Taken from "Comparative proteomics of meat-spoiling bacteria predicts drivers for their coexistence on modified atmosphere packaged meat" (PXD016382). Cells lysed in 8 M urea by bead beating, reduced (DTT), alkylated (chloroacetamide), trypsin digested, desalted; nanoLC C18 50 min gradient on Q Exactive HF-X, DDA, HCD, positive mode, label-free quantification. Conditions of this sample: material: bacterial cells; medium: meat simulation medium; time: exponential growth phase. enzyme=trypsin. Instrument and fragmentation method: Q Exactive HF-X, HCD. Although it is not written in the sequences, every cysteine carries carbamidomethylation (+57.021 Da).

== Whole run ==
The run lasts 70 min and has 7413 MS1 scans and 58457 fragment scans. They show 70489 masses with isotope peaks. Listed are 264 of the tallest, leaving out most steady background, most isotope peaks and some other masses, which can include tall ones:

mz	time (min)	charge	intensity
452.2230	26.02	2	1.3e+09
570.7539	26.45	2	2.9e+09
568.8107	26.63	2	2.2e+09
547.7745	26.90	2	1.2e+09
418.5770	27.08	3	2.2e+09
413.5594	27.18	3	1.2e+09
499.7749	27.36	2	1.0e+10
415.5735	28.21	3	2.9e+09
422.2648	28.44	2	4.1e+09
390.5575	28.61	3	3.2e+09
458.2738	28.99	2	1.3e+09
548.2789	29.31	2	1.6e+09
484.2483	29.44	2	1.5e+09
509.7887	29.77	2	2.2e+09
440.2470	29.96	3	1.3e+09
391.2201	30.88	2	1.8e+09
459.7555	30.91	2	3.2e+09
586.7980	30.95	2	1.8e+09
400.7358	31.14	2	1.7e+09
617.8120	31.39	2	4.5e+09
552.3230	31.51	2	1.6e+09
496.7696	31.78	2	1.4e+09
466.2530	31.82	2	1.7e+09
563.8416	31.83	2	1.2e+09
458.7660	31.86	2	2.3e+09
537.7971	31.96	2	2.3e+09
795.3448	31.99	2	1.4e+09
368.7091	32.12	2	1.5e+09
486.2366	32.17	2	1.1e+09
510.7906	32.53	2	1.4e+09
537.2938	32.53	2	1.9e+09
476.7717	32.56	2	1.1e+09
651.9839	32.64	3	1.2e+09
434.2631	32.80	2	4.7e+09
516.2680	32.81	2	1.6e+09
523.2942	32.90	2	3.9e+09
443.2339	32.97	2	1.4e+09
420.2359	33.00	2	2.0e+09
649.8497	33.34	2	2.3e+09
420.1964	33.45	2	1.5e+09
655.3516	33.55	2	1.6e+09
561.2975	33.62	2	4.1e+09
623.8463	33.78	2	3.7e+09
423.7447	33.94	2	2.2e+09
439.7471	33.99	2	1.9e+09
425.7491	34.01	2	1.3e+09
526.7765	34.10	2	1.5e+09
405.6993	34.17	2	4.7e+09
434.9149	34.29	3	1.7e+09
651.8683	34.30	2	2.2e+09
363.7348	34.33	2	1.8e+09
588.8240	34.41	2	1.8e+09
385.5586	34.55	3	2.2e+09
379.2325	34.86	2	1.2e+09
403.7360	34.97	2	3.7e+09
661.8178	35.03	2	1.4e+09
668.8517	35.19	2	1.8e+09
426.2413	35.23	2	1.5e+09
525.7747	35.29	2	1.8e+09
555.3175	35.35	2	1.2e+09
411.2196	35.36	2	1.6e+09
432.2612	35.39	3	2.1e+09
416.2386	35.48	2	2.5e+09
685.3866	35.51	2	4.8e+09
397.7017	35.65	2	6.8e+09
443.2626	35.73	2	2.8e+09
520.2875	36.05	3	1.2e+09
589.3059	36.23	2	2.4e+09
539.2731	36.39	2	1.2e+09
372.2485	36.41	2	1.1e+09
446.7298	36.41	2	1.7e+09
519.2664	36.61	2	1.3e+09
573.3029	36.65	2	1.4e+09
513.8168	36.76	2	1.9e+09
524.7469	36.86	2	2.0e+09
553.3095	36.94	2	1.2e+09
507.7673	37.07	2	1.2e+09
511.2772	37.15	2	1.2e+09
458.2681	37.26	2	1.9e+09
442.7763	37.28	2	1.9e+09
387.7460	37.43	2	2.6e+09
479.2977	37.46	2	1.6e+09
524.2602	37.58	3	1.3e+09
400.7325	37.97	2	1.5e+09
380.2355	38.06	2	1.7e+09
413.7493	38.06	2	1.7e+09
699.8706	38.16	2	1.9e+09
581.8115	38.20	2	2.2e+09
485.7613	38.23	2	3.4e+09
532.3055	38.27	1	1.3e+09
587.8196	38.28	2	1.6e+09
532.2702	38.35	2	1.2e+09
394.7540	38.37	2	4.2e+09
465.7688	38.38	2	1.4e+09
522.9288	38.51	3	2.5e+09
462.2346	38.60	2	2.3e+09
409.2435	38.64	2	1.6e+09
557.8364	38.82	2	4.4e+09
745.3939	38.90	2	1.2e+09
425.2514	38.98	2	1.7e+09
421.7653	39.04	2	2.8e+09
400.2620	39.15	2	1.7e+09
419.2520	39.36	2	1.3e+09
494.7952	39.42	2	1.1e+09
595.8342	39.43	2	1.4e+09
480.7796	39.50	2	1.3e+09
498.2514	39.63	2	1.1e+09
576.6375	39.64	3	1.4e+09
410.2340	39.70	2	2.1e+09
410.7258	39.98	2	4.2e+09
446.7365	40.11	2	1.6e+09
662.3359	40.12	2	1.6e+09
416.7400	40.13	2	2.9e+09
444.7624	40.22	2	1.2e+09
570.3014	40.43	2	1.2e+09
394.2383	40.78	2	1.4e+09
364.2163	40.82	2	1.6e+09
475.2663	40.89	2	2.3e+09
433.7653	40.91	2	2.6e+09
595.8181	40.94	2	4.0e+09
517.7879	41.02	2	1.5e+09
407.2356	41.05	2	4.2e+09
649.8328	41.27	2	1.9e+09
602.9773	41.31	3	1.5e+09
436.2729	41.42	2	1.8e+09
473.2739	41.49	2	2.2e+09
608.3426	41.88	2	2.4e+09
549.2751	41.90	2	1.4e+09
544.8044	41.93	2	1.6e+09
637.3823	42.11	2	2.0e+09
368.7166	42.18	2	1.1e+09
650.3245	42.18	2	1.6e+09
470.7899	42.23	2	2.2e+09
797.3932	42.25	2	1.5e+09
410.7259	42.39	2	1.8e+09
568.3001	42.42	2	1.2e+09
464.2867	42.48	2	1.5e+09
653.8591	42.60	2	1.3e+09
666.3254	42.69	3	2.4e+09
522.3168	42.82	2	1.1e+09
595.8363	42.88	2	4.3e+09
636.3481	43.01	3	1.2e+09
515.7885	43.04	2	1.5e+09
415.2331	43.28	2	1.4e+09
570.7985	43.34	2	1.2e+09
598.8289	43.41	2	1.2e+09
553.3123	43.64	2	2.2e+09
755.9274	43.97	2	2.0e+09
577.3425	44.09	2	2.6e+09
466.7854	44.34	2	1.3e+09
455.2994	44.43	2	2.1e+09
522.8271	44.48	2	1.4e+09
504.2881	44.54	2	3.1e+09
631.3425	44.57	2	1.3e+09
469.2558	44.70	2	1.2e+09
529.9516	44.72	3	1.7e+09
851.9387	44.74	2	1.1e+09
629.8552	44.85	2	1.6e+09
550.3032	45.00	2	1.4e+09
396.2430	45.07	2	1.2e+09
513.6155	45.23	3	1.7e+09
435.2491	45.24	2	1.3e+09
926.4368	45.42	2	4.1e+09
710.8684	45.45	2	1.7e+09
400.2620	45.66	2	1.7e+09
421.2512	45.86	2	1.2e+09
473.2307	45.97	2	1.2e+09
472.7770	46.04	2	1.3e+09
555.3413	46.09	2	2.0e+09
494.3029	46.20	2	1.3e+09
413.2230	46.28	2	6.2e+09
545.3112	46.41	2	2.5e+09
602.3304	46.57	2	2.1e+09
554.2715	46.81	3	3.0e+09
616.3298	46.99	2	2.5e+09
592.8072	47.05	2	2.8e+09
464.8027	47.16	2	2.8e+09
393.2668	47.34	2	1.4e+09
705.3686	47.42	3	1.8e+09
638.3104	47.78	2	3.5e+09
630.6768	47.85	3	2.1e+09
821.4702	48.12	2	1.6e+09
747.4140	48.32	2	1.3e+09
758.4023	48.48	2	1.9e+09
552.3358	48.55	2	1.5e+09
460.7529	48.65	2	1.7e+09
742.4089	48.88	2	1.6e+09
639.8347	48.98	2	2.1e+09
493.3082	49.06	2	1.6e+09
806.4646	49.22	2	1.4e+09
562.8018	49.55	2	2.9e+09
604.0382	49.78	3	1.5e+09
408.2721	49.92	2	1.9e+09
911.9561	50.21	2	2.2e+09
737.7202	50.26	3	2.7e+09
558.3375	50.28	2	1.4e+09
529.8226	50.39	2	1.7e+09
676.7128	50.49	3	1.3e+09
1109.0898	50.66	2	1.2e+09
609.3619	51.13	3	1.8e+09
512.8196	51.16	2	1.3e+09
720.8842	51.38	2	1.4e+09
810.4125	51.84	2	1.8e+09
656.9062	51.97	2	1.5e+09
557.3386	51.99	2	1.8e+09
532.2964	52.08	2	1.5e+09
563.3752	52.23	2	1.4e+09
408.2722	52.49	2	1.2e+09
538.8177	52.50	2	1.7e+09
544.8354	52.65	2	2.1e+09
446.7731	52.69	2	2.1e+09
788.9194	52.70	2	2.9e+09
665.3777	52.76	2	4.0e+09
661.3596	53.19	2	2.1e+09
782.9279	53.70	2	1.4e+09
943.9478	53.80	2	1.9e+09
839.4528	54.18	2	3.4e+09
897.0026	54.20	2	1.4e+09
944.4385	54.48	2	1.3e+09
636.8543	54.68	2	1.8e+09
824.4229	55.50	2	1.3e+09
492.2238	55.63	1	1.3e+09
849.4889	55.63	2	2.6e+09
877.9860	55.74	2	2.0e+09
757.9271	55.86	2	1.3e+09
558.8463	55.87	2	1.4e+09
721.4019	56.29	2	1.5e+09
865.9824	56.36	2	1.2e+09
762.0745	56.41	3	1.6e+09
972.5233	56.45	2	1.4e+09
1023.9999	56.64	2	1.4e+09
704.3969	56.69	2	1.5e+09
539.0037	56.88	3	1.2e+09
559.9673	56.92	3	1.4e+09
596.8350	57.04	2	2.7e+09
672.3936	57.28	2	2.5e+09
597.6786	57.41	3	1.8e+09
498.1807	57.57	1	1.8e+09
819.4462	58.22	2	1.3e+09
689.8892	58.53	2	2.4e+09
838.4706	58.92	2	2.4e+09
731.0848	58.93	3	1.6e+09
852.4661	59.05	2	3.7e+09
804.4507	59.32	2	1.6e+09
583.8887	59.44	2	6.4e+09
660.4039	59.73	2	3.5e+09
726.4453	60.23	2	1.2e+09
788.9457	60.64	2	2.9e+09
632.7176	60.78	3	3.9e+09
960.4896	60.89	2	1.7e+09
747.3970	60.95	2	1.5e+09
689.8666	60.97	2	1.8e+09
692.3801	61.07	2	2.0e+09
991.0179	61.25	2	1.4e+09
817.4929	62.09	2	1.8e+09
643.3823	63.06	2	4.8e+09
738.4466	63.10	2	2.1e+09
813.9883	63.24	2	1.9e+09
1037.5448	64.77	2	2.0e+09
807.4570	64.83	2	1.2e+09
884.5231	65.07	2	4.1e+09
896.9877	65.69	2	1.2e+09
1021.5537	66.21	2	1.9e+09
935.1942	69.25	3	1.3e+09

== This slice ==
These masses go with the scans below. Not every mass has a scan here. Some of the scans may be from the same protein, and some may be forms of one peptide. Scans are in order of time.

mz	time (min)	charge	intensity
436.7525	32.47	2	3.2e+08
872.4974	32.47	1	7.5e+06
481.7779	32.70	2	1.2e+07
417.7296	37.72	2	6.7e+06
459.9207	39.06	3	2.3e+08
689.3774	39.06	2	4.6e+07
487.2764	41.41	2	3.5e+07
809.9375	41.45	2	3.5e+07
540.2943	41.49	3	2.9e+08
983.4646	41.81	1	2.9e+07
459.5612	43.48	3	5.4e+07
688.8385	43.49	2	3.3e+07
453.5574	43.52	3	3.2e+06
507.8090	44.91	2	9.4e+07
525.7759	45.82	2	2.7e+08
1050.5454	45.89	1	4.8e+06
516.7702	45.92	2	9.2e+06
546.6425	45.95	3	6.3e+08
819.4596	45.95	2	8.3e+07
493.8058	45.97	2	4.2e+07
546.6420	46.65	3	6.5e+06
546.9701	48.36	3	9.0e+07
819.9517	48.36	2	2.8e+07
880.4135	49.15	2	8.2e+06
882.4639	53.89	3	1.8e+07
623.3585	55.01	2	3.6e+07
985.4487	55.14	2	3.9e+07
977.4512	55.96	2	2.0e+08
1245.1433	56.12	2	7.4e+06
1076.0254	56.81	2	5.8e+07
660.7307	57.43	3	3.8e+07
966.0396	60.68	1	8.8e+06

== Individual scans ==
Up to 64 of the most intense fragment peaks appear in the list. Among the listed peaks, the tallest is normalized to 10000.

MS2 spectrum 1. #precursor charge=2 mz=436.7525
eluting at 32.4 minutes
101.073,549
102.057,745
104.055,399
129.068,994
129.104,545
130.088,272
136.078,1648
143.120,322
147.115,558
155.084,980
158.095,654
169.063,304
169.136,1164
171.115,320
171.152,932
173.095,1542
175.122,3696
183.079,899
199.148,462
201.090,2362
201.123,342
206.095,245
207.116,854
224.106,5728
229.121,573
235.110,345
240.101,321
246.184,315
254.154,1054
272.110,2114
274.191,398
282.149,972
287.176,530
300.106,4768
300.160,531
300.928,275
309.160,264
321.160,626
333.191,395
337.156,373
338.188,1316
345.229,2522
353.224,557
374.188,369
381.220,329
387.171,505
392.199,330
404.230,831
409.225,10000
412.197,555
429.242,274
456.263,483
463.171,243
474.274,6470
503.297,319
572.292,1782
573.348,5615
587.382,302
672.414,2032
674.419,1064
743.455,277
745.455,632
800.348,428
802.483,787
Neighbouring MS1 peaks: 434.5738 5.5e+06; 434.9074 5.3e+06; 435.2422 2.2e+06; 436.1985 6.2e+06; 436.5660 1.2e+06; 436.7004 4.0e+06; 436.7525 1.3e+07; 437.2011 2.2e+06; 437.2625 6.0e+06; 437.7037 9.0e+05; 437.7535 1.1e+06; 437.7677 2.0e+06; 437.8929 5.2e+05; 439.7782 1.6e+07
Fragment matches:
y1: 175.122
y2: 274.191
y3: 345.229
y4: 474.274
y5: 573.348
y5++: 287.176
y6: 672.414
y7: 743.455
b2: 201.090
b3: 300.160
y1-NH3: 158.095
y4-H2O: 456.263
b2-H2O: 183.079
b3-H2O: 282.149
b4-H2O: 381.220
a1: 102.057
a2: 173.095
Plausible peptides:
1. EAVVEAVR (99%)

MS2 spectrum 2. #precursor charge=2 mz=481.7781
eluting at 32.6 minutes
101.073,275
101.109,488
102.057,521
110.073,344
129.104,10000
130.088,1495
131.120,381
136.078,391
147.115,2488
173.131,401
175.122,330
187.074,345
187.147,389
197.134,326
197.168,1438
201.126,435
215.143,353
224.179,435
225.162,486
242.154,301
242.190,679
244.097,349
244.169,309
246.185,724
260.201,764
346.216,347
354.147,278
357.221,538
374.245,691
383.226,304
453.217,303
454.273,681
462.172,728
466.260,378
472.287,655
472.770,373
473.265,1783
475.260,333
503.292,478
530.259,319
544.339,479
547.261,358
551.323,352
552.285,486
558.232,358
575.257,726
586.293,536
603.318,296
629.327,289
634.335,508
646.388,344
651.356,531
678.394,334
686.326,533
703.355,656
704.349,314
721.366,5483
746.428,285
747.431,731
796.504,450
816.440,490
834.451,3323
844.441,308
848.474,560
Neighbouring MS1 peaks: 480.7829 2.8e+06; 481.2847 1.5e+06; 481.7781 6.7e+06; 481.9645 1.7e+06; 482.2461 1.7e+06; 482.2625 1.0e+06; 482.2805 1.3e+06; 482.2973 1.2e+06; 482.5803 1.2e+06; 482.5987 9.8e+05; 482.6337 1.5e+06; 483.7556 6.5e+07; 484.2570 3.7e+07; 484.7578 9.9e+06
Fragment matches:
y1: 147.115
y2: 260.201
y3: 374.245
y4: 503.292
y5: 634.335
y6: 721.366
y7: 834.451
b2: 242.190
b6: 703.355
b7: 816.440
y1-H2O: 129.104
y1-NH3: 130.088
y3-NH3: 357.221
b2-H2O: 224.179
b2-NH3: 225.162
b6-NH3: 686.326
a1: 101.109
precursor-H2O++: 472.770
precursor-NH3++: 473.265
int LS-CO: 173.131
int LS: 201.126
int EN: 244.097
int SMEN: 462.172
Imm-E: 102.057
Plausible peptides:
1. KLSMENIK (99%)

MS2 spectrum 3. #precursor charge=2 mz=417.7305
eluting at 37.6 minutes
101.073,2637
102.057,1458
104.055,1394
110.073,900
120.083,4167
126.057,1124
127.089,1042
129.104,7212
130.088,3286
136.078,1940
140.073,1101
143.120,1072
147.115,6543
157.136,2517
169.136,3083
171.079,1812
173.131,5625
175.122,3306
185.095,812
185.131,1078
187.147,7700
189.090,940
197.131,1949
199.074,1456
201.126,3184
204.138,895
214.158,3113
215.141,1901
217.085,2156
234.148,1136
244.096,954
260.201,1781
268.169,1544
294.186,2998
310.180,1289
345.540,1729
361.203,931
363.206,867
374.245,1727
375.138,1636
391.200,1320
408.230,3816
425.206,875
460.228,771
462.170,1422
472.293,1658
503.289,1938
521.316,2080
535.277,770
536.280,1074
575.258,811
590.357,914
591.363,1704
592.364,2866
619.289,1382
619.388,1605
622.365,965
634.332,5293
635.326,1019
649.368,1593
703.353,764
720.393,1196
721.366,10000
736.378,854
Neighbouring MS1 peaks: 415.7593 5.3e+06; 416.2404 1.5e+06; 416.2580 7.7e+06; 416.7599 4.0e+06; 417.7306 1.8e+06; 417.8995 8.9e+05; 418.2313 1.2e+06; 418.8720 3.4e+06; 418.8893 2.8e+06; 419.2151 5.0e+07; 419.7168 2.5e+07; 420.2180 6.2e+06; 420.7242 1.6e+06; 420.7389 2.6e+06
Against scan 2, this peptide measures about 128.10 Da lighter. The peaks in common include that scan's y1, y2, y3, y4, y5 and y6. Shifted by that mass: that scan's b6 to 575.258 (b5 here).
Fragment matches:
y1: 147.115
y2: 260.201
y3: 374.245
y4: 503.289
y5: 634.332
y6: 721.366
b2: 201.126
b5: 575.258
y1-H2O: 129.104
y1-NH3: 130.088
y6-H2O: 703.353
a2: 173.131
int MEN: 375.138
int SMEN: 462.170
Imm-E: 102.057
Imm-M: 104.055
Plausible peptides:
1. LSMENIK (99%)

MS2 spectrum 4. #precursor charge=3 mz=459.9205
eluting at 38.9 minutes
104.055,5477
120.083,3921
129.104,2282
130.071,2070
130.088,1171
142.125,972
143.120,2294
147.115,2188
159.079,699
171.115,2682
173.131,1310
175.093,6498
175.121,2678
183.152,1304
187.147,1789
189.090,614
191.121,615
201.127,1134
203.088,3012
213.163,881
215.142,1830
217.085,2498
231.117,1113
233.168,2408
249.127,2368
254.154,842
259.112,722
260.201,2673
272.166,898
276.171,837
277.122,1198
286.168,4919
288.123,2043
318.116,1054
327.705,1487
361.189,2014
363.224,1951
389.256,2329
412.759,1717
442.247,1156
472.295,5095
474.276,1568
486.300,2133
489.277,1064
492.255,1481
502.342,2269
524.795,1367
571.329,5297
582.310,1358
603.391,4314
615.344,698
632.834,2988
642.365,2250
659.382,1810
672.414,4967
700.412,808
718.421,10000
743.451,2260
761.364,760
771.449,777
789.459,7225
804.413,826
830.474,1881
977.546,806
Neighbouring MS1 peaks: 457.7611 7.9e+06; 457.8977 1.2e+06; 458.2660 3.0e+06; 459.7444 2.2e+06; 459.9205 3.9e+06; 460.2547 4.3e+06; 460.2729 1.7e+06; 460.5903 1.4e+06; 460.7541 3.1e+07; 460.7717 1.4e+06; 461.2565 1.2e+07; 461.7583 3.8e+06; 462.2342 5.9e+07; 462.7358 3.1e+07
Fragment matches:
y1: 147.115
y2: 260.201
y4: 486.300
y5: 615.344
y7: 830.474
y8: 977.546
y8++: 489.277
y9++: 524.795
y10++: 582.310
y11++: 632.834
b2: 215.142
y1-H2O: 129.104
y1-NH3: 130.088
a2: 187.147
Imm-F: 120.083
Plausible peptides:
1. ITDAFSKEPELK (99%)
Probable co-eluting peptide: MADTLITR, 2+, precursor 460.75. Ions: y1 175.121, b2 203.088, y2 276.171, b3 318.116, y3 389.256, y4 502.342, y5 603.391, y6 718.421, y7 789.459

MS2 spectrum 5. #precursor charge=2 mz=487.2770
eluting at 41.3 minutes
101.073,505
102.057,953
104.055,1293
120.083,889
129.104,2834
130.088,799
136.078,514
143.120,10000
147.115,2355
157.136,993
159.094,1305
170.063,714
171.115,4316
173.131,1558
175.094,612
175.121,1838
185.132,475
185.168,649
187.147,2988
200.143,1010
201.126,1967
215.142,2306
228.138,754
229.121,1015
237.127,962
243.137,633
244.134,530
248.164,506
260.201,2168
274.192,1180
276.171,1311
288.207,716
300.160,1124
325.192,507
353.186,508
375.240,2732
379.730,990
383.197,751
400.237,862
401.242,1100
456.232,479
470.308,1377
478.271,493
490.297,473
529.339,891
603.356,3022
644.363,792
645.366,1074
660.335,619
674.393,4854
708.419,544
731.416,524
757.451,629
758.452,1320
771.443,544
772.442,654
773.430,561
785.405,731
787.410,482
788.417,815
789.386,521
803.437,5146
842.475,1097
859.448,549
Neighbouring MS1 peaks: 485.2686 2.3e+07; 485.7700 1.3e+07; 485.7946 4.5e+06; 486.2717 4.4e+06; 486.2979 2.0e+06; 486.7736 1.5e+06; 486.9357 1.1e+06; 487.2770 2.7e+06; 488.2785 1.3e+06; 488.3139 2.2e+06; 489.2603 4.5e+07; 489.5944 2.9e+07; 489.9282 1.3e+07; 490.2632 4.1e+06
Fragment matches:
y1: 175.121
y2: 276.171
y3: 375.240
y5: 603.356
y6: 674.393
y7: 803.437
b2: 171.115
b3: 300.160
b4-H2O: 353.186
a2: 143.120
precursor-H2O++: 478.271
int VT-CO: 173.131
int VT: 201.126
int LE-CO: 215.142
int DI: 229.121
int LE: 243.137
Imm-E: 102.057
Plausible peptides:
1. GLEADIVTR (99%)

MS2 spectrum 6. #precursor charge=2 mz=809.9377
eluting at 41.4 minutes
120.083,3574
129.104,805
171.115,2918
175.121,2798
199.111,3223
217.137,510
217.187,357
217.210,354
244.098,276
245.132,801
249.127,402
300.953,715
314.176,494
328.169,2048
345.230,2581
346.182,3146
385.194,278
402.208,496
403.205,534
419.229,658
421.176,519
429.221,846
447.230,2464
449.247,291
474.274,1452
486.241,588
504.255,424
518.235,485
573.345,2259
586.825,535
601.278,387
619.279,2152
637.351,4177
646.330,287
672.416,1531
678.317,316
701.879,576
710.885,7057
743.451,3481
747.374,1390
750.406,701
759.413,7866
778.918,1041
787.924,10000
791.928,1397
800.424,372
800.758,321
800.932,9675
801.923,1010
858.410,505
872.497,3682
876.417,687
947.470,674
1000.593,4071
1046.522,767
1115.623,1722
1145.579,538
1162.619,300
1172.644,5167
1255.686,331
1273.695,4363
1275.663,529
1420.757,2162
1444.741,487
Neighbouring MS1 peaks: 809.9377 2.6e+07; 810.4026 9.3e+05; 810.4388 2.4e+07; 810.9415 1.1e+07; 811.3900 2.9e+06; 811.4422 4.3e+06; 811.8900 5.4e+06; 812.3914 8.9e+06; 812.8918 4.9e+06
Compared with scan 1, the neutral mass is about 746.37 Da heavier. Recurring here: that scan's y1, y3, y4, y5, y6 and y7. Moved by the same mass: scan 1's b3 to 1046.522 (b10 here).
Fragment matches:
y1: 175.121
y3: 345.230
y4: 474.274
y5: 573.345
y6: 672.416
y7: 743.451
y8: 872.497
y9: 1000.593
y10: 1115.623
y11: 1172.644
y11++: 586.825
y12: 1273.695
y12++: 637.351
y13: 1420.757
y13++: 710.885
y14++: 759.413
b2: 199.111
b3: 346.182
b4: 447.230
b5: 504.255
b6: 619.279
b7: 747.374
b8: 876.417
b10: 1046.522
b14: 1444.741
y12-H2O: 1255.686
y13-H2O++: 701.879
y14-H2O++: 750.406
b3-H2O: 328.169
b4-H2O: 429.221
b5-H2O: 486.241
b8-H2O: 858.410
a2: 171.115
precursor-H2O++: 800.932
int PF-CO: 217.137
int PF: 245.132
int FT: 249.127
int PFTG: 403.205
int FTGD: 421.176
int PFTGD: 518.235
int PFTGDK: 646.330
Imm-F: 120.083
Plausible peptides:
1. TPFTGDKEAVVEAVR (99%)

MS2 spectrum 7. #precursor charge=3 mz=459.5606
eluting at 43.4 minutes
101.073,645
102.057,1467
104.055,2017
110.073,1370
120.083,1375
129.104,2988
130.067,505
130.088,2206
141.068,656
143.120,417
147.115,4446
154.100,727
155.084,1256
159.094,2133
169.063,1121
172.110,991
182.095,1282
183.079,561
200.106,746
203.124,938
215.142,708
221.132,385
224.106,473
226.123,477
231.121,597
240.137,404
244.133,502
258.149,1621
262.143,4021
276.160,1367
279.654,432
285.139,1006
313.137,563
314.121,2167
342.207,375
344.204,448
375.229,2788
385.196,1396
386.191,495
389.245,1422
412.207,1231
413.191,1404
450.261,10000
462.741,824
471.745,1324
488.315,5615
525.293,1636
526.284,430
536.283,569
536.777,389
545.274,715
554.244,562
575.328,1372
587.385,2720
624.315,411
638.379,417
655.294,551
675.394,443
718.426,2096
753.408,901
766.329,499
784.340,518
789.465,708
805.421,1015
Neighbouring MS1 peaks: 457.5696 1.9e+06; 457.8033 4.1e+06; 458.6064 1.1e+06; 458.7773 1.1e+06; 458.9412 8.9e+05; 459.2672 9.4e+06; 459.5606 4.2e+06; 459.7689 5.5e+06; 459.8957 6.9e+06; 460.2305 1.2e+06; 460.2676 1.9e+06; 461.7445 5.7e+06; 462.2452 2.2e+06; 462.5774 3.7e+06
Fragment matches:
y1: 147.115
y2: 276.160
y3: 389.245
y4: 575.328
y6: 805.421
y7++: 471.745
y8++: 545.274
y10++: 624.315
y1-H2O: 129.104
y1-NH3: 130.088
y2-H2O: 258.149
y4-NH3++: 279.654
y7-H2O++: 462.741
b2-H2O: 169.063
b5-H2O: 554.244
b6-H2O: 655.294
b7-H2O: 784.340
a1: 102.057
Imm-H: 110.073
Imm-F: 120.083
Imm-W: 159.094
Plausible peptides:
1. EGTFHTEWLEK (99%)
Probable co-eluting peptide: QAMVLLDK, 2+, precursor 459.27. Ions: b2 200.106, y2 262.143, y3 375.229, y4 488.315, y5 587.385, y6 718.426, y7 789.465

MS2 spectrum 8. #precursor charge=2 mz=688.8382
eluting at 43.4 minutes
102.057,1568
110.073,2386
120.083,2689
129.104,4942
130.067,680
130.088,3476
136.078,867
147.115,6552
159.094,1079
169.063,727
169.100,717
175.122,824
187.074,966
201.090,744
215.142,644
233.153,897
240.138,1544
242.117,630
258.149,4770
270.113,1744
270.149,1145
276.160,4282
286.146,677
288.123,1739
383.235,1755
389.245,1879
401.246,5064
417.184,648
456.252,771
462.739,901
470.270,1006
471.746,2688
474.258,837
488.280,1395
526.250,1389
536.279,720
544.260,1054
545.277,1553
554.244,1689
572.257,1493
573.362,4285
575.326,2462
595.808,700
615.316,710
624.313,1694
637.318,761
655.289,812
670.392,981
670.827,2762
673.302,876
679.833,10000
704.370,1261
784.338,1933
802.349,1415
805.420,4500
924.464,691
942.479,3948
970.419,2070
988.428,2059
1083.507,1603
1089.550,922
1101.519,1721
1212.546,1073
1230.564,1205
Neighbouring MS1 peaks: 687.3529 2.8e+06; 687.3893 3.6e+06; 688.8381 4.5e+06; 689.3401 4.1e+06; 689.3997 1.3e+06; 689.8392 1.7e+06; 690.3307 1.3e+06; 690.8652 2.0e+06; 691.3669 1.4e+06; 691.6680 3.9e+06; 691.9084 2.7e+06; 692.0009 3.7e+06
The same neutral mass as scan 7, in a different charge state and at about the same time. Recurring here: scan 7's y1, y2, y3, y4, y6, y7++, y8++ and y10++.
Fragment matches:
y1: 147.115
y2: 276.160
y3: 389.245
y4: 575.326
y5: 704.370
y6: 805.420
y7: 942.479
y7++: 471.746
y8: 1089.550
y8++: 545.277
y9++: 595.808
y10++: 624.313
b2: 187.074
b3: 288.123
b5: 572.257
b6: 673.302
b7: 802.349
b8: 988.428
b9: 1101.519
b10: 1230.564
y1-H2O: 129.104
y1-NH3: 130.088
y2-H2O: 258.149
y7-H2O: 924.464
y7-H2O++: 462.739
y8-H2O++: 536.279
y10-H2O++: 615.316
b2-H2O: 169.063
b3-H2O: 270.113
b4-H2O: 417.184
b5-H2O: 554.244
b6-H2O: 655.289
b7-H2O: 784.338
b8-H2O: 970.419
b9-H2O: 1083.507
b10-H2O: 1212.546
a1: 102.057
a5: 544.260
precursor-H2O++: 679.833
Imm-H: 110.073
Imm-F: 120.083
Imm-W: 159.094
Plausible peptides:
1. EGTFHTEWLEK (99%)

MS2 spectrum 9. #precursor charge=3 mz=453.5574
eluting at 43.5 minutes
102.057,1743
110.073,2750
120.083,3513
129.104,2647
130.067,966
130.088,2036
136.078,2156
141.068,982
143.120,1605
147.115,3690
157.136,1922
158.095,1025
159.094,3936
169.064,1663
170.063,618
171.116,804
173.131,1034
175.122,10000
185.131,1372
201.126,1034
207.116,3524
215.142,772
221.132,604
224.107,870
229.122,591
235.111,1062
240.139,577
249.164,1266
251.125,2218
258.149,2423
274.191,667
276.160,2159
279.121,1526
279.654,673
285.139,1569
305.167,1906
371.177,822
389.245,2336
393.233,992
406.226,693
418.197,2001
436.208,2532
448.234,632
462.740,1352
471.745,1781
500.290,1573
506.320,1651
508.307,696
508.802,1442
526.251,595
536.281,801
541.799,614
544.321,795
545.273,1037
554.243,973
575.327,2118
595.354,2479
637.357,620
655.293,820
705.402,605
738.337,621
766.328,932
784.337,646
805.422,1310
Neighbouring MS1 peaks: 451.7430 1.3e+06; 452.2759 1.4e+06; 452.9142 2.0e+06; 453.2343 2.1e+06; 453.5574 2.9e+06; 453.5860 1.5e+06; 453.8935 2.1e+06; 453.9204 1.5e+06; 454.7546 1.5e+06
Against scan 7, this peptide measures about 18.01 Da lighter. Recurring here: that scan's y1, y2, y3, y4, y6 and y7++.
Fragment matches:
y1: 147.115
y2: 276.160
y3: 389.245
y4: 575.327
y6: 805.422
y7++: 471.745
b2: 169.064
b5: 554.243
b6: 655.293
b7: 784.337
y1-H2O: 129.104
y1-NH3: 130.088
y2-H2O: 258.149
y4-NH3++: 279.654
y7-H2O++: 462.740
b7-H2O: 766.328
a2: 141.068
a5: 526.251
Imm-E: 102.057
Imm-H: 110.073
Imm-F: 120.083
Imm-W: 159.094
Plausible peptides:
1. (-18.01)-EGTFHTEWLEK (70%)

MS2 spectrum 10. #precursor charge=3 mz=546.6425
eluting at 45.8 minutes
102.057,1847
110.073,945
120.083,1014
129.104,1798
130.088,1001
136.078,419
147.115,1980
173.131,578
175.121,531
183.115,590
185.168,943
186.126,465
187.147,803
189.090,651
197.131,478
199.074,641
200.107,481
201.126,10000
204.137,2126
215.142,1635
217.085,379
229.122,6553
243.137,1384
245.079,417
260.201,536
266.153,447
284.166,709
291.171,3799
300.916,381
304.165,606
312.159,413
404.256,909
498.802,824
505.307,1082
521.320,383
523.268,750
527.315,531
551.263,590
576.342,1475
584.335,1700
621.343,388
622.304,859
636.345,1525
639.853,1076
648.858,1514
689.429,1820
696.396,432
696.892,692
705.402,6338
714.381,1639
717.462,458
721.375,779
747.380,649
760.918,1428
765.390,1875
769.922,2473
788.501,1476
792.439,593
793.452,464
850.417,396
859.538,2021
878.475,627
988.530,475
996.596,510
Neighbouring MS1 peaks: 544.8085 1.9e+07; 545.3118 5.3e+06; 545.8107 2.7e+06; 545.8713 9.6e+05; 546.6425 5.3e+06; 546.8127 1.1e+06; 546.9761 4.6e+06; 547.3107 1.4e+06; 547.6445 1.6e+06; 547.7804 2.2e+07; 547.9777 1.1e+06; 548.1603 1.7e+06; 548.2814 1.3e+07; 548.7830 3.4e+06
Fragment matches:
y1: 147.115
y2: 204.137
y3: 291.171
y4: 404.256
y5: 505.307
y6: 576.342
y7: 689.429
y8: 788.501
y9: 859.538
y10: 996.596
y10++: 498.802
y11++: 527.315
y12++: 584.335
y13++: 648.858
y14++: 705.402
y15++: 769.922
b2: 229.122
b8: 850.417
y1-H2O: 129.104
y1-NH3: 130.088
y2-H2O: 186.126
y13-H2O++: 639.853
y14-H2O++: 696.396
y14-NH3++: 696.892
y15-H2O++: 760.918
a2: 201.126
int TI-CO: 187.147
int TI-H2O: 197.131
int TI: 215.142
int EL: 243.137
Imm-E: 102.057
Imm-H: 110.073
Plausible peptides:
1. VELENGHAVLATISGK (99%)

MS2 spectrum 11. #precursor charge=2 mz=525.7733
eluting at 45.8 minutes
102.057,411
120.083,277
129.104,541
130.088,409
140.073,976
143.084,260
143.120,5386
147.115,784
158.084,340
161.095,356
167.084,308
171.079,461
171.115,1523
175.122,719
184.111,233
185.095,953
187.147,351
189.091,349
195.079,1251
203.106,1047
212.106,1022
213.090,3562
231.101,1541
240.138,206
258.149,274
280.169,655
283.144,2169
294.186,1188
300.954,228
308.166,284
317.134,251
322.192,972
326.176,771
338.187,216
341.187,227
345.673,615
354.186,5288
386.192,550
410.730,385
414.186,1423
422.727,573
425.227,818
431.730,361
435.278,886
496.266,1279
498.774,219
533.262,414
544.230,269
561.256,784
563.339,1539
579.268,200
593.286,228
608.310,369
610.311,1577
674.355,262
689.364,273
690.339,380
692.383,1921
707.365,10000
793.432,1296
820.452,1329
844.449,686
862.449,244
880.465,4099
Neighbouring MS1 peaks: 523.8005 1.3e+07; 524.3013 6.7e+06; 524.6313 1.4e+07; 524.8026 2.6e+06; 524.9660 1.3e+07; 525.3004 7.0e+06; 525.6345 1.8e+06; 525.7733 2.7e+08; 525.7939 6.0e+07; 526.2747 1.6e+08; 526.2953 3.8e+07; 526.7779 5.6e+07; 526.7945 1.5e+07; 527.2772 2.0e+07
Fragment matches:
y1: 147.115
y2: 294.186
y3: 425.227
y4: 496.266
y5: 610.311
y6: 707.365
y6++: 354.186
y7: 820.452
y7++: 410.730
b2: 231.101
y1-H2O: 129.104
y1-NH3: 130.088
y5-NH3: 593.286
y6-NH3: 690.339
y6-NH3++: 345.673
b2-H2O: 213.090
b3-H2O: 326.176
b6-H2O: 608.310
a1: 102.057
a2: 203.106
int PN-CO: 184.111
int PN: 212.106
int PNA: 283.144
int NAM: 317.134
int PNAM: 414.186
int PNAMF: 561.256
Imm-F: 120.083
Plausible peptides:
1. ETLPNAMFK (90%)
Probable co-eluting peptide: GLSTEQIFR, 2+, precursor 525.79. Ions: b2 171.115, y1 175.122, b3 258.149, y2 322.192, y3 435.278, y4 563.339, y5 692.383, y6 793.432, y7 880.465

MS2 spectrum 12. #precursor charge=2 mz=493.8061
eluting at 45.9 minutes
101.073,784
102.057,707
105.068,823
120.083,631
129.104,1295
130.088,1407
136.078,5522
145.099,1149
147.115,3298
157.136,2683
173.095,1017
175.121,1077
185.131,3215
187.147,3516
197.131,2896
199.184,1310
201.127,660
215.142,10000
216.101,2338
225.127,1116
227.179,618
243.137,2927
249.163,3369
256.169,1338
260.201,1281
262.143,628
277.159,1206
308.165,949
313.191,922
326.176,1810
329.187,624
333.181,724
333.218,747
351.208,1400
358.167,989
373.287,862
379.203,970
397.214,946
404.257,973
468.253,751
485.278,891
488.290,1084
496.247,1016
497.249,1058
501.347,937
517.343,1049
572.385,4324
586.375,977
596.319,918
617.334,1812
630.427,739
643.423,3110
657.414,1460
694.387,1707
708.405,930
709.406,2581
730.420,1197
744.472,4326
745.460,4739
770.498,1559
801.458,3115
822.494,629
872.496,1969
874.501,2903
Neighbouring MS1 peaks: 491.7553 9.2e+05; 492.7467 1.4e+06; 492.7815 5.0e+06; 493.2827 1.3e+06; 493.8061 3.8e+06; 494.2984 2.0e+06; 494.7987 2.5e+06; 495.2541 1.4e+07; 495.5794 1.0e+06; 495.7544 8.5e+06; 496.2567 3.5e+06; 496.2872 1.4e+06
Fragment matches:
y1: 147.115
y2: 260.201
y3: 373.287
y4: 501.347
y5: 572.385
y6: 643.423
y7: 744.472
b2: 243.137
y1-H2O: 129.104
y1-NH3: 130.088
b2-H2O: 225.127
b3-H2O: 326.176
b4-H2O: 397.214
b5-H2O: 468.253
b7-H2O: 709.406
a1: 102.057
a2: 215.142
int AQL: 313.191
Imm-Q: 101.073
Plausible peptides:
1. ELTAAQLIK (99%)
Probable co-eluting peptide: IAALELAER, 2+, precursor 493.29. Ions: y1 175.121, b2 185.131, b3 256.169, y4 488.290, y5 617.334, y6 730.420, y7 801.458, y8 872.496

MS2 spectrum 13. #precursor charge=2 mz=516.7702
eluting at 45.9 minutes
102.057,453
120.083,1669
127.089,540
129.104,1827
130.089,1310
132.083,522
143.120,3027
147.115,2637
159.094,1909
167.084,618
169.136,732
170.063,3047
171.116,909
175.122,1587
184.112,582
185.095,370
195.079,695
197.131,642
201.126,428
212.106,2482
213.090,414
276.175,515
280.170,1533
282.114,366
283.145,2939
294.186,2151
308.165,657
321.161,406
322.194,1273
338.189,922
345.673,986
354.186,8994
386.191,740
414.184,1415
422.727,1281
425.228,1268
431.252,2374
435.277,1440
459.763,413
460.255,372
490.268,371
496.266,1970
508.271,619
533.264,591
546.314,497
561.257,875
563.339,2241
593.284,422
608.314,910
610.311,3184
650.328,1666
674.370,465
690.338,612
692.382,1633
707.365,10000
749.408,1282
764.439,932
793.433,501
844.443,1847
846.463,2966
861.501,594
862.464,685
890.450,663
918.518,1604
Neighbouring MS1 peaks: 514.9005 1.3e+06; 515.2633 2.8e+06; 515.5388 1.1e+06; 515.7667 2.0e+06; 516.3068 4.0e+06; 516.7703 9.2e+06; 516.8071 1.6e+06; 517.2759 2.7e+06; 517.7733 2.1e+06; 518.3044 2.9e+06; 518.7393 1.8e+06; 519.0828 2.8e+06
Relative to scan 11, this peptide measures about 18.01 Da lighter. Shared peaks include scan 11's y1, y2, y3, y4, y5, y6 and y6++. Moved by the same mass: scan 11's b2 to 213.090.
Fragment matches:
y1: 147.115
y2: 294.186
y3: 425.228
y4: 496.266
y5: 610.311
y6: 707.365
y6++: 354.186
b2: 213.090
b6: 608.314
y1-H2O: 129.104
y1-NH3: 130.089
y2-H2O: 276.175
y5-NH3: 593.284
y6-NH3: 690.338
y6-NH3++: 345.673
b2-H2O: 195.079
b3-H2O: 308.165
a2: 185.095
int PN-CO: 184.112
int PN: 212.106
int PNA: 283.145
int PNAM: 414.184
int PNAMF: 561.257
Imm-E: 102.057
Imm-F: 120.083
Plausible peptides:
1. (-18.01)-ETLPNAMFK (75%)

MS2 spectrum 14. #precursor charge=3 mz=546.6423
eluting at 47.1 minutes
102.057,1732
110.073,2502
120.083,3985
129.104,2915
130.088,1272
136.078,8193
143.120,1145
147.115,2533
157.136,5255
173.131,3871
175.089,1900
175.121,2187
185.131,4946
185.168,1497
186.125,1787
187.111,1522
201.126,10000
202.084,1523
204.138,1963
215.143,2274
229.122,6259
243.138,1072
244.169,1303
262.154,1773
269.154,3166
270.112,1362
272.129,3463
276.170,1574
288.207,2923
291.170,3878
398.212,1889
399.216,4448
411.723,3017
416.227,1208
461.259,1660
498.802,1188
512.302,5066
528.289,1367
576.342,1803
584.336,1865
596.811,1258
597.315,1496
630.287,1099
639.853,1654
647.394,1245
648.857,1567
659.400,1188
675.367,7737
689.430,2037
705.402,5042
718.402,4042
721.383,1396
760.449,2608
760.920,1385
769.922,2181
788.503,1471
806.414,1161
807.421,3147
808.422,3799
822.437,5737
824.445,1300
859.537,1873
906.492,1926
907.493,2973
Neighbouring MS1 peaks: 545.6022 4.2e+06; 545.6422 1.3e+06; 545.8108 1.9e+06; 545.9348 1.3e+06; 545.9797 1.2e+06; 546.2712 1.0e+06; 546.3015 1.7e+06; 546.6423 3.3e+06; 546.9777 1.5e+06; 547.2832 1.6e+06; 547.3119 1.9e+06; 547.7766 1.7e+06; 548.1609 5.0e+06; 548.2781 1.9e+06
Same precursor as scan 10. The peaks in common include scan 10's y7, y8, y9, y10++, y12++, y13++, y14++ and y15++.
Fragment matches:
y1: 147.115
y2: 204.138
y3: 291.170
y6: 576.342
y7: 689.430
y8: 788.503
y9: 859.537
y10++: 498.802
y12++: 584.336
y13++: 648.857
y14++: 705.402
y15++: 769.922
b2: 229.122
y1-H2O: 129.104
y1-NH3: 130.088
y2-H2O: 186.125
y2-NH3: 187.111
y13-H2O++: 639.853
y15-H2O++: 760.920
a2: 201.126
Imm-E: 102.057
Imm-H: 110.073
Plausible peptides:
1. VELENGHAVLATISGK (99%)

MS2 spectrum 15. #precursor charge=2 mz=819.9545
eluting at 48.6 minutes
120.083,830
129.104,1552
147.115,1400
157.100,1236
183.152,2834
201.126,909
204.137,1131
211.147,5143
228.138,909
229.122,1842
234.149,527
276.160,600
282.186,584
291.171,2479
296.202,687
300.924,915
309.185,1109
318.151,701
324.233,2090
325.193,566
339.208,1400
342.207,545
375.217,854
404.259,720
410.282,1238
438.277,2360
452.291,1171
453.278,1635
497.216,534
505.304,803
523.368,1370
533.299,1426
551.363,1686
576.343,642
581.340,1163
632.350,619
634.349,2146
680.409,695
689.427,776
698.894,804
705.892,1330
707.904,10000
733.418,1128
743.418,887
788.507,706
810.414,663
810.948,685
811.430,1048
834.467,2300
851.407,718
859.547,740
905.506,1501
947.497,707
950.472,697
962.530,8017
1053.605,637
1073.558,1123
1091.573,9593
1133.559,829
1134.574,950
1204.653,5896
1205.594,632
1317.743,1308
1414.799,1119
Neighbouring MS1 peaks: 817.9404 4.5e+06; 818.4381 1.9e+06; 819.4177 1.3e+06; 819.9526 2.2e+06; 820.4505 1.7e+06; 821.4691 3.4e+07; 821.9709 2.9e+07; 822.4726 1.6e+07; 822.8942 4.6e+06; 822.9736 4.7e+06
Compared with scan 10, this peptide measures about 0.99 Da heavier. The peaks in common include that scan's b2, y1, y2, y3, y4, y5, y6 and y7. Moved by the same mass, divided by the ion's charge: that scan's b8 to 851.407, y14++ to 705.892.
Fragment matches:
y1: 147.115
y2: 204.137
y3: 291.171
y4: 404.259
y5: 505.304
y6: 576.343
y7: 689.427
y14++: 705.892
b2: 229.122
b3: 342.207
b8: 851.407
b9: 950.472
y1-H2O: 129.104
a2: 201.126
precursor-H2O++: 810.948
precursor-NH3++: 811.430
Plausible peptides:
1. VELEN(+0.98)GHAVLATISGK (95%)

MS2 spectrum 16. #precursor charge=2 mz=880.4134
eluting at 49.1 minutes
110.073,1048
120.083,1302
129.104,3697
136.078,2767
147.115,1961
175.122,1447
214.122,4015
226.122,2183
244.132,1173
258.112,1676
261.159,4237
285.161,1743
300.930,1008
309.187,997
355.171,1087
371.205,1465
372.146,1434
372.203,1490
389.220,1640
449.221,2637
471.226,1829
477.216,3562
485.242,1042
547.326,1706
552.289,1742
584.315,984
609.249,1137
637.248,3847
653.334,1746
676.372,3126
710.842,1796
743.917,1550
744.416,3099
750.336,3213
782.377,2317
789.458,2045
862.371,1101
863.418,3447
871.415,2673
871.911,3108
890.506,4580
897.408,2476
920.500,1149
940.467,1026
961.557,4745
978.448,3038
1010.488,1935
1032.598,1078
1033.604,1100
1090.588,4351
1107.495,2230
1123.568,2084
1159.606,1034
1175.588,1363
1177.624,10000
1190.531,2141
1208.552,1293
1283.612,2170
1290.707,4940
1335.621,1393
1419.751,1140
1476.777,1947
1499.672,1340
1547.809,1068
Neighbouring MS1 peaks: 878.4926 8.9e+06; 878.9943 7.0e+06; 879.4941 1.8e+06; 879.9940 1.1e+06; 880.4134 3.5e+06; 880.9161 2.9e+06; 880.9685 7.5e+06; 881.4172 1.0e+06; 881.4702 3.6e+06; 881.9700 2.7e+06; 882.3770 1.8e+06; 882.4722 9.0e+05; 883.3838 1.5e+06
Fragment matches:
y1: 147.115
y2: 261.159
y3: 389.220
y4: 552.289
y5: 653.334
y6: 782.377
y7: 897.408
y8: 1010.488
y9: 1123.568
y10: 1283.612
y11++: 710.842
b4: 477.216
b5: 637.248
b6: 750.336
b7: 863.418
b8: 978.448
b9: 1107.495
b10: 1208.552
b12: 1499.672
y1-H2O: 129.104
y2-NH3: 244.132
b10-H2O: 1190.531
a4: 449.221
precursor-H2O++: 871.415
precursor-NH3++: 871.911
Imm-H: 110.073
Imm-Y: 136.078
Plausible peptides:
1. (-17.03)-QLDHCLLDETYQNK (99%)

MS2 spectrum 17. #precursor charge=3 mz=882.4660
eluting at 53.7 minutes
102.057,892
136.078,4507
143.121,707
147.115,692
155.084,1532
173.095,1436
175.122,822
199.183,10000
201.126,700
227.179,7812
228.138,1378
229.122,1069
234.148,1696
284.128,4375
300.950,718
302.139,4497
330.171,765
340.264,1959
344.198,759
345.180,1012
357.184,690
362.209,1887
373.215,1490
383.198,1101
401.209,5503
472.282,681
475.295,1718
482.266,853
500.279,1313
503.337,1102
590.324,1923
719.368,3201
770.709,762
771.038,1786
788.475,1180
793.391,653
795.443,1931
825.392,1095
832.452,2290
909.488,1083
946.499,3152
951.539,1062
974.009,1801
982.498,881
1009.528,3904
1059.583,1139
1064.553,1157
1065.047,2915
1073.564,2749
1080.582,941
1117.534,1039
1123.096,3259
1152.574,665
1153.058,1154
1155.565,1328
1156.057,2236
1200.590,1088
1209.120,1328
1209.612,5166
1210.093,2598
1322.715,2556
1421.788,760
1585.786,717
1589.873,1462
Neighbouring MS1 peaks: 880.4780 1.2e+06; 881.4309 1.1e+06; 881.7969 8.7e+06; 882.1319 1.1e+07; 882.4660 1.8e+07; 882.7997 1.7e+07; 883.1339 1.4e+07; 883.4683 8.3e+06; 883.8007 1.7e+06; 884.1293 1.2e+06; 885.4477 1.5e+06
Fragment matches:
y1: 175.122
y4: 503.337
y7: 788.475
y8: 951.539
y9: 1080.582
y11: 1322.715
y12: 1421.788
y14: 1589.873
y14++: 795.443
y16++: 909.488
y17++: 974.009
y18++: 1009.528
y19++: 1073.564
y20++: 1123.096
b2: 173.095
b3: 302.139
b4: 401.209
b5: 500.279
y19-H2O++: 1064.553
y19-NH3++: 1065.047
b2-H2O: 155.084
b3-H2O: 284.128
b4-H2O: 383.198
b5-H2O: 482.266
a4: 373.215
a5: 472.282
int LS: 201.126
int VQ: 228.138
int EV: 229.122
int TEV: 330.171
Imm-E: 102.057
Imm-Y: 136.078
Plausible peptides:
1. ATEVVQAENNPAVLEEYGLDLSKR (99%)
Probable co-eluting peptide: IILATTEHTLDSCELNLEDIQSK, 3+, precursor 881.79. Ions: y1 147.115, b2 227.179, y2 234.148, b3 340.264, y3 362.209, y4 475.295, y5 590.324, y6 719.368, y7 832.452, y8 946.499, y9 1059.583

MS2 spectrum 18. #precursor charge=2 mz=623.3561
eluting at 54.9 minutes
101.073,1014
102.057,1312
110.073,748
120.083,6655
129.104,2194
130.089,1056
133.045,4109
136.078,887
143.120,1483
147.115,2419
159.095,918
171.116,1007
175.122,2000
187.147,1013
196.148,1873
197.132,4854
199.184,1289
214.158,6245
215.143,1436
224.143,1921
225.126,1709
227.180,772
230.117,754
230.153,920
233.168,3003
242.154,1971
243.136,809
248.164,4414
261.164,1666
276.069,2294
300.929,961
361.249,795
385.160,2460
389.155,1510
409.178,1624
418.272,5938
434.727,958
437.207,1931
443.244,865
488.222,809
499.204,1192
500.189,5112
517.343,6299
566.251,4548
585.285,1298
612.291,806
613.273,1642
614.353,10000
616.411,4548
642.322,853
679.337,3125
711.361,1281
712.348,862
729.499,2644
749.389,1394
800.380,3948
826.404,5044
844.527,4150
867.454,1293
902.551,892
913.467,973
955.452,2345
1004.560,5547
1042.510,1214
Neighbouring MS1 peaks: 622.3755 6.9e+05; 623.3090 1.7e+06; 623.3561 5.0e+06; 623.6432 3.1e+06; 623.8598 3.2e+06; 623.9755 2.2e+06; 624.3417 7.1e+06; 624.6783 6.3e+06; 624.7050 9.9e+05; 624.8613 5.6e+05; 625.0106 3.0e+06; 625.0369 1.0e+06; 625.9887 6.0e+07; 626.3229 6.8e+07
Fragment matches:
y1: 147.115
y2: 248.164
y3: 361.249
y4: 418.272
y5: 517.343
y6: 616.411
y7: 729.499
y8: 844.527
y9: 1004.560
b2: 242.154
y1-H2O: 129.104
y1-NH3: 130.089
y2-H2O: 230.153
b2-H2O: 224.143
b2-NH3: 225.126
b3-NH3: 385.160
b4-H2O: 499.204
b4-NH3: 500.189
b5-H2O: 612.291
b5-NH3: 613.273
b6-H2O: 711.361
b6-NH3: 712.348
b8-H2O: 867.454
a1: 101.073
a2: 214.158
precursor-H2O++: 614.353
int GL-CO: 143.120
int GL: 171.116
int LT-CO: 187.147
int LT-H2O: 197.132
int LT: 215.143
int CD: 276.069
int LCD: 389.155
int CDLV: 488.222
Imm-C(cam): 133.045
Plausible peptides:
1. QLCDLVVGLTK (99%)

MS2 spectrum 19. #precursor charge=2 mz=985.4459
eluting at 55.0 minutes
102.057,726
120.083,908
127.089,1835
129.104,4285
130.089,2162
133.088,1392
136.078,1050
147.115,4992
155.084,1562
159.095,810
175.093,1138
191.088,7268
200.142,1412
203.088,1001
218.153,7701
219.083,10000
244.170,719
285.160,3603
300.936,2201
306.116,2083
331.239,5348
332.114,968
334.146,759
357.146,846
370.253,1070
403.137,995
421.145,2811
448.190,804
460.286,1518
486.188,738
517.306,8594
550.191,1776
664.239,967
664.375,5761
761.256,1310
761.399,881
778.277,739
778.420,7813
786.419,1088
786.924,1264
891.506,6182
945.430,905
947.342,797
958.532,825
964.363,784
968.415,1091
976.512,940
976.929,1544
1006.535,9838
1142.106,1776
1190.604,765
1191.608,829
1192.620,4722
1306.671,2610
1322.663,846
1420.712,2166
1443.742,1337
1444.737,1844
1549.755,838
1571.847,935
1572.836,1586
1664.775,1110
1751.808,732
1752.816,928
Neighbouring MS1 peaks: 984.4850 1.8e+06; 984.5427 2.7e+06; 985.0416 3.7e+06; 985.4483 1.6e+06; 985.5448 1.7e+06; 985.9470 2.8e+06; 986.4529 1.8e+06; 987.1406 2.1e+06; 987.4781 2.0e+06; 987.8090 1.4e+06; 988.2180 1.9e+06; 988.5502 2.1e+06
Fragment matches:
y1: 147.115
y2: 218.153
y3: 331.239
y4: 460.286
y5: 517.306
y6: 664.375
y7: 778.420
y8: 891.506
y9: 1006.535
y10: 1192.620
y11: 1306.671
y12: 1420.712
y13: 1549.755
y14: 1664.775
y15: 1751.808
b2: 219.083
b3: 306.116
b4: 421.145
b5: 550.191
b6: 664.239
b7: 778.277
b8: 964.363
y1-H2O: 129.104
y1-NH3: 130.089
y2-H2O: 200.142
y7-NH3: 761.399
b2-CH4SO: 155.084
b4-CH4SO: 357.146
b4-H2O: 403.137
b5-CH4SO: 486.188
b7-NH3: 761.256
b8-NH3: 947.342
a2: 191.088
precursor-NH3++: 976.929
int SDE: 332.114
int FGE: 334.146
int NFGE: 448.190
Imm-E: 102.057
Imm-F: 120.083
Imm-W: 159.095
y15 M+1: 1752.816
Plausible peptides:
1. M(+15.99)ASDENNWDLNFGEIAK (99%)

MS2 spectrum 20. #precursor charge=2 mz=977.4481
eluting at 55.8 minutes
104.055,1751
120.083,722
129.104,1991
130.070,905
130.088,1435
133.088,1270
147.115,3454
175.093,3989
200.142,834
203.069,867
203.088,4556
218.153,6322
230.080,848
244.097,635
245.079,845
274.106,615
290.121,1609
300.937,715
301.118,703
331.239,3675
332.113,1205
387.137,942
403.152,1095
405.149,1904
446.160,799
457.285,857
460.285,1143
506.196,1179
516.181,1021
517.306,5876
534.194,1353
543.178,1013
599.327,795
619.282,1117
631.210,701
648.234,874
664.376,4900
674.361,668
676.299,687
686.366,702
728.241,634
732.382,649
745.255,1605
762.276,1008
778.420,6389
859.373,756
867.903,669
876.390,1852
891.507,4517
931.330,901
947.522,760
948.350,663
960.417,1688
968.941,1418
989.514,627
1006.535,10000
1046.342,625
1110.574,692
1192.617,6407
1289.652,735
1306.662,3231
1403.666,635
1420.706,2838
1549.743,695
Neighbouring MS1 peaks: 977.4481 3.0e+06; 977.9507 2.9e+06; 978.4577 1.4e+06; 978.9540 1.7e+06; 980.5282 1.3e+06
Against scan 19, this peptide measures about 16.00 Da lighter. The peaks in common include scan 19's y6, y7, y8, y9, y10, y11, y12 and y13. Moved by the same mass: scan 19's b2 to 203.088, b3 to 290.121, b4 to 405.149, b5 to 534.194, b6 to 648.234.
Fragment matches:
y1: 147.115
y2: 218.153
y3: 331.239
y4: 460.285
y5: 517.306
y6: 664.376
y7: 778.420
y8: 891.507
y9: 1006.535
y10: 1192.617
y11: 1306.662
y12: 1420.706
y13: 1549.743
b2: 203.088
b3: 290.121
b4: 405.149
b5: 534.194
b6: 648.234
b7: 762.276
y1-H2O: 129.104
y1-NH3: 130.088
y2-H2O: 200.142
y9-NH3: 989.514
y15-NH3++: 867.903
b4-H2O: 387.137
b5-H2O: 516.181
b6-NH3: 631.210
b7-NH3: 745.255
b8-NH3: 931.330
a2: 175.093
a5: 506.196
precursor-NH3++: 968.941
int SD: 203.069
int EN: 244.097
int DE: 245.079
int ASD: 274.106
int SDE: 332.113
int ASDE: 403.152
int SDEN: 446.160
Imm-M: 104.055
Imm-F: 120.083
Plausible peptides:
1. MASDENNWDLNFGEIAK (99%)

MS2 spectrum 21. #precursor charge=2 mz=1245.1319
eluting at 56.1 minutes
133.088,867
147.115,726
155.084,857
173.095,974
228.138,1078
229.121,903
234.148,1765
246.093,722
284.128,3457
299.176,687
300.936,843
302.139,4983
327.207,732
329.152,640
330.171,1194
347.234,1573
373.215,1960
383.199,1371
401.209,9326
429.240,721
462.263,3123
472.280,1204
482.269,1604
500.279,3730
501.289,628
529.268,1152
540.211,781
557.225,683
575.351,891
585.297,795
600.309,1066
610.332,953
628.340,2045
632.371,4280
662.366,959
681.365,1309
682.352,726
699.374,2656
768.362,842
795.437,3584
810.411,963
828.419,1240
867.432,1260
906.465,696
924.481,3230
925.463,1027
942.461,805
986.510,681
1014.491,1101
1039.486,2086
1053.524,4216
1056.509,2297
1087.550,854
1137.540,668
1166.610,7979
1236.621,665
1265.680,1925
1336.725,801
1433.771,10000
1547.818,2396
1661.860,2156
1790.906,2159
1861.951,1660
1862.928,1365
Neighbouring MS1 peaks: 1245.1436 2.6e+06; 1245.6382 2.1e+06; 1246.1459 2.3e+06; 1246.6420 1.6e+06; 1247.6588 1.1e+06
Against scan 17, the neutral mass is about 156.13 Da lighter. The peaks in common include that scan's b2, b3, b4 and b5. Shifted by that mass: that scan's y11 to 1166.610 (y10 here), y12 to 1265.680 (y11 here), y14 to 1433.771 (y13 here).
Fragment matches:
y1: 147.115
y2: 234.148
y3: 347.234
y4: 462.263
y5: 575.351
y6: 632.371
y7: 795.437
y8: 924.481
y9: 1053.524
y10: 1166.610
y11: 1265.680
y12: 1336.725
y13: 1433.771
y14: 1547.818
y15: 1661.860
y16: 1790.906
y17: 1861.951
b2: 173.095
b3: 302.139
b4: 401.209
b5: 500.279
b6: 628.340
b7: 699.374
b8: 828.419
b9: 942.461
b10: 1056.509
y8-H2O: 906.465
y18-H2O++: 986.510
b2-H2O: 155.084
b3-H2O: 284.128
b4-H2O: 383.199
b5-H2O: 482.269
b6-H2O: 610.332
b7-H2O: 681.365
b7-NH3: 682.352
b8-H2O: 810.411
b10-NH3: 1039.486
a4: 373.215
precursor-NH3++: 1236.621
int VQ: 228.138
int EV: 229.121
int VQA: 299.176
int VVQ: 327.207
int QAE: 329.152
int TEV: 330.171
int TEVV: 429.240
Plausible peptides:
1. ATEVVQAENNPAVLEEYGLDLSK (90%)

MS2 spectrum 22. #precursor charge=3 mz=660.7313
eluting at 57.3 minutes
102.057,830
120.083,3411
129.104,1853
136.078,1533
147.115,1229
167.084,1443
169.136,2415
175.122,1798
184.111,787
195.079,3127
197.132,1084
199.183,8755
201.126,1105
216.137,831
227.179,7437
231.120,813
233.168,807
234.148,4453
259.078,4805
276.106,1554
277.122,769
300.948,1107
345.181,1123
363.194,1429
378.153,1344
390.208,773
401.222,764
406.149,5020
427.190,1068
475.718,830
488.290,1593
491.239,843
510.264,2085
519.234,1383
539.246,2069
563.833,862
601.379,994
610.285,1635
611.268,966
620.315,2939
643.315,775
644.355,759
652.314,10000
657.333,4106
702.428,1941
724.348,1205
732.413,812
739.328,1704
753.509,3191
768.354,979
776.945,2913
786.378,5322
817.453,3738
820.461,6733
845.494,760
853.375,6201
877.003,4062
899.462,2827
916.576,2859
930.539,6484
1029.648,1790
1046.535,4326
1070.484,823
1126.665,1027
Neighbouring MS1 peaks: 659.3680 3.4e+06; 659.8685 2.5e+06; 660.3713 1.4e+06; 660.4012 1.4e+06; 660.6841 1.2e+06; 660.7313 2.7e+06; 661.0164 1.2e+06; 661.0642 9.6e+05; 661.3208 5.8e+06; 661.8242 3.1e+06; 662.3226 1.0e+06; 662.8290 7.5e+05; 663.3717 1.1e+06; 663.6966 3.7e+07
Fragment matches:
y1: 175.122
y7: 753.509
y8: 916.576
y16++: 776.945
y17++: 820.461
y18++: 877.003
b2: 227.179
a2: 199.183
Imm-Y: 136.078
Plausible peptides:
1. LLISGGGTGGHIYPALALIR via the M+1 peak (90%)

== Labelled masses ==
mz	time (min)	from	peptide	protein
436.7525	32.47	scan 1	EAVVEAVR	gndA
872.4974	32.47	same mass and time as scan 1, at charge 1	EAVVEAVR	gndA
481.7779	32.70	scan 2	KLSMENIK	murG
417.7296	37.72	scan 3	LSMENIK	murG
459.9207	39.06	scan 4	ITDAFSKEPELK	gndA
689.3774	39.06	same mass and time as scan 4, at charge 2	ITDAFSKEPELK	gndA
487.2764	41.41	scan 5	GLEADIVTR	murG
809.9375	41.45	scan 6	TPFTGDKEAVVEAVR	gndA
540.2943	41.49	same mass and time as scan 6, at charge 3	TPFTGDKEAVVEAVR	gndA
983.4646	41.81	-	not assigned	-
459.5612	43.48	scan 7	EGTFHTEWLEK	gndA
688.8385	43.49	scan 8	EGTFHTEWLEK	gndA
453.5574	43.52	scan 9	(-18.01)-EGTFHTEWLEK (uncertain)	gndA, if the peptide is right
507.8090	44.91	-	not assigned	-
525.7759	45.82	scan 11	ETLPNAMFK	infA
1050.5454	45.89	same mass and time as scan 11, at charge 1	ETLPNAMFK	infA
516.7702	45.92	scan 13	(-18.01)-ETLPNAMFK (uncertain)	infA, if the peptide is right
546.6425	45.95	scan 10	VELENGHAVLATISGK	infA
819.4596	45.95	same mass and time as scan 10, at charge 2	VELENGHAVLATISGK	infA
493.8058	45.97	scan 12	ELTAAQLIK	murG
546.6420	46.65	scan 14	VELENGHAVLATISGK	infA
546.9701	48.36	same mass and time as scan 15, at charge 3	VELEN(+0.98)GHAVLATISGK	infA
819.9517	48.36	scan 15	VELEN(+0.98)GHAVLATISGK	infA
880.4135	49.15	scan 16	(-17.03)-QLDHCLLDETYQNK	murG
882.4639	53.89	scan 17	ATEVVQAENNPAVLEEYGLDLSKR	murG
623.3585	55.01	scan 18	QLCDLVVGLTK	murG
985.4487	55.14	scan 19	M(+15.99)ASDENNWDLNFGEIAK	gndA
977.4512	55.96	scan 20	MASDENNWDLNFGEIAK	gndA
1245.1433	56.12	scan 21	ATEVVQAENNPAVLEEYGLDLSK	murG
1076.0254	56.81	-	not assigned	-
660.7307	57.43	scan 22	LLISGGGTGGHIYPALALIR via the M+1 peak	murG
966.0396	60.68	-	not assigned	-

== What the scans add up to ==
- Scans 1, 4, 6, 7, 8, 19 and 20: 5 peptides of 6-phosphogluconate dehydrogenase, decarboxylating (gndA, A0A1D2LDY5). These scans cover residues 310-324, 344-360, 376-387 and 461-471 of its 471 residues. Scan 9 may belong here too.
- Scans 2, 3, 5, 12, 16, 17, 18, 21 and 22: 9 peptides of UDP-N-acetylglucosamine--N-acetylmuramyl-(pentapeptide) pyrophosphoryl-undecaprenol N-acetylglucosamine transferase (murG, A0A1D2JR26). These scans cover residues 3-22, 41-49, 65-72, 165-188, 315-337 and 353-363 of its 363 residues.
- Scans 10, 11, 14 and 15: 2 peptides of Translation initiation factor IF-1 (infA, A0A1D2KUH5). These scans cover residues 15-39 of its 72 residues. Scan 13 may belong here too.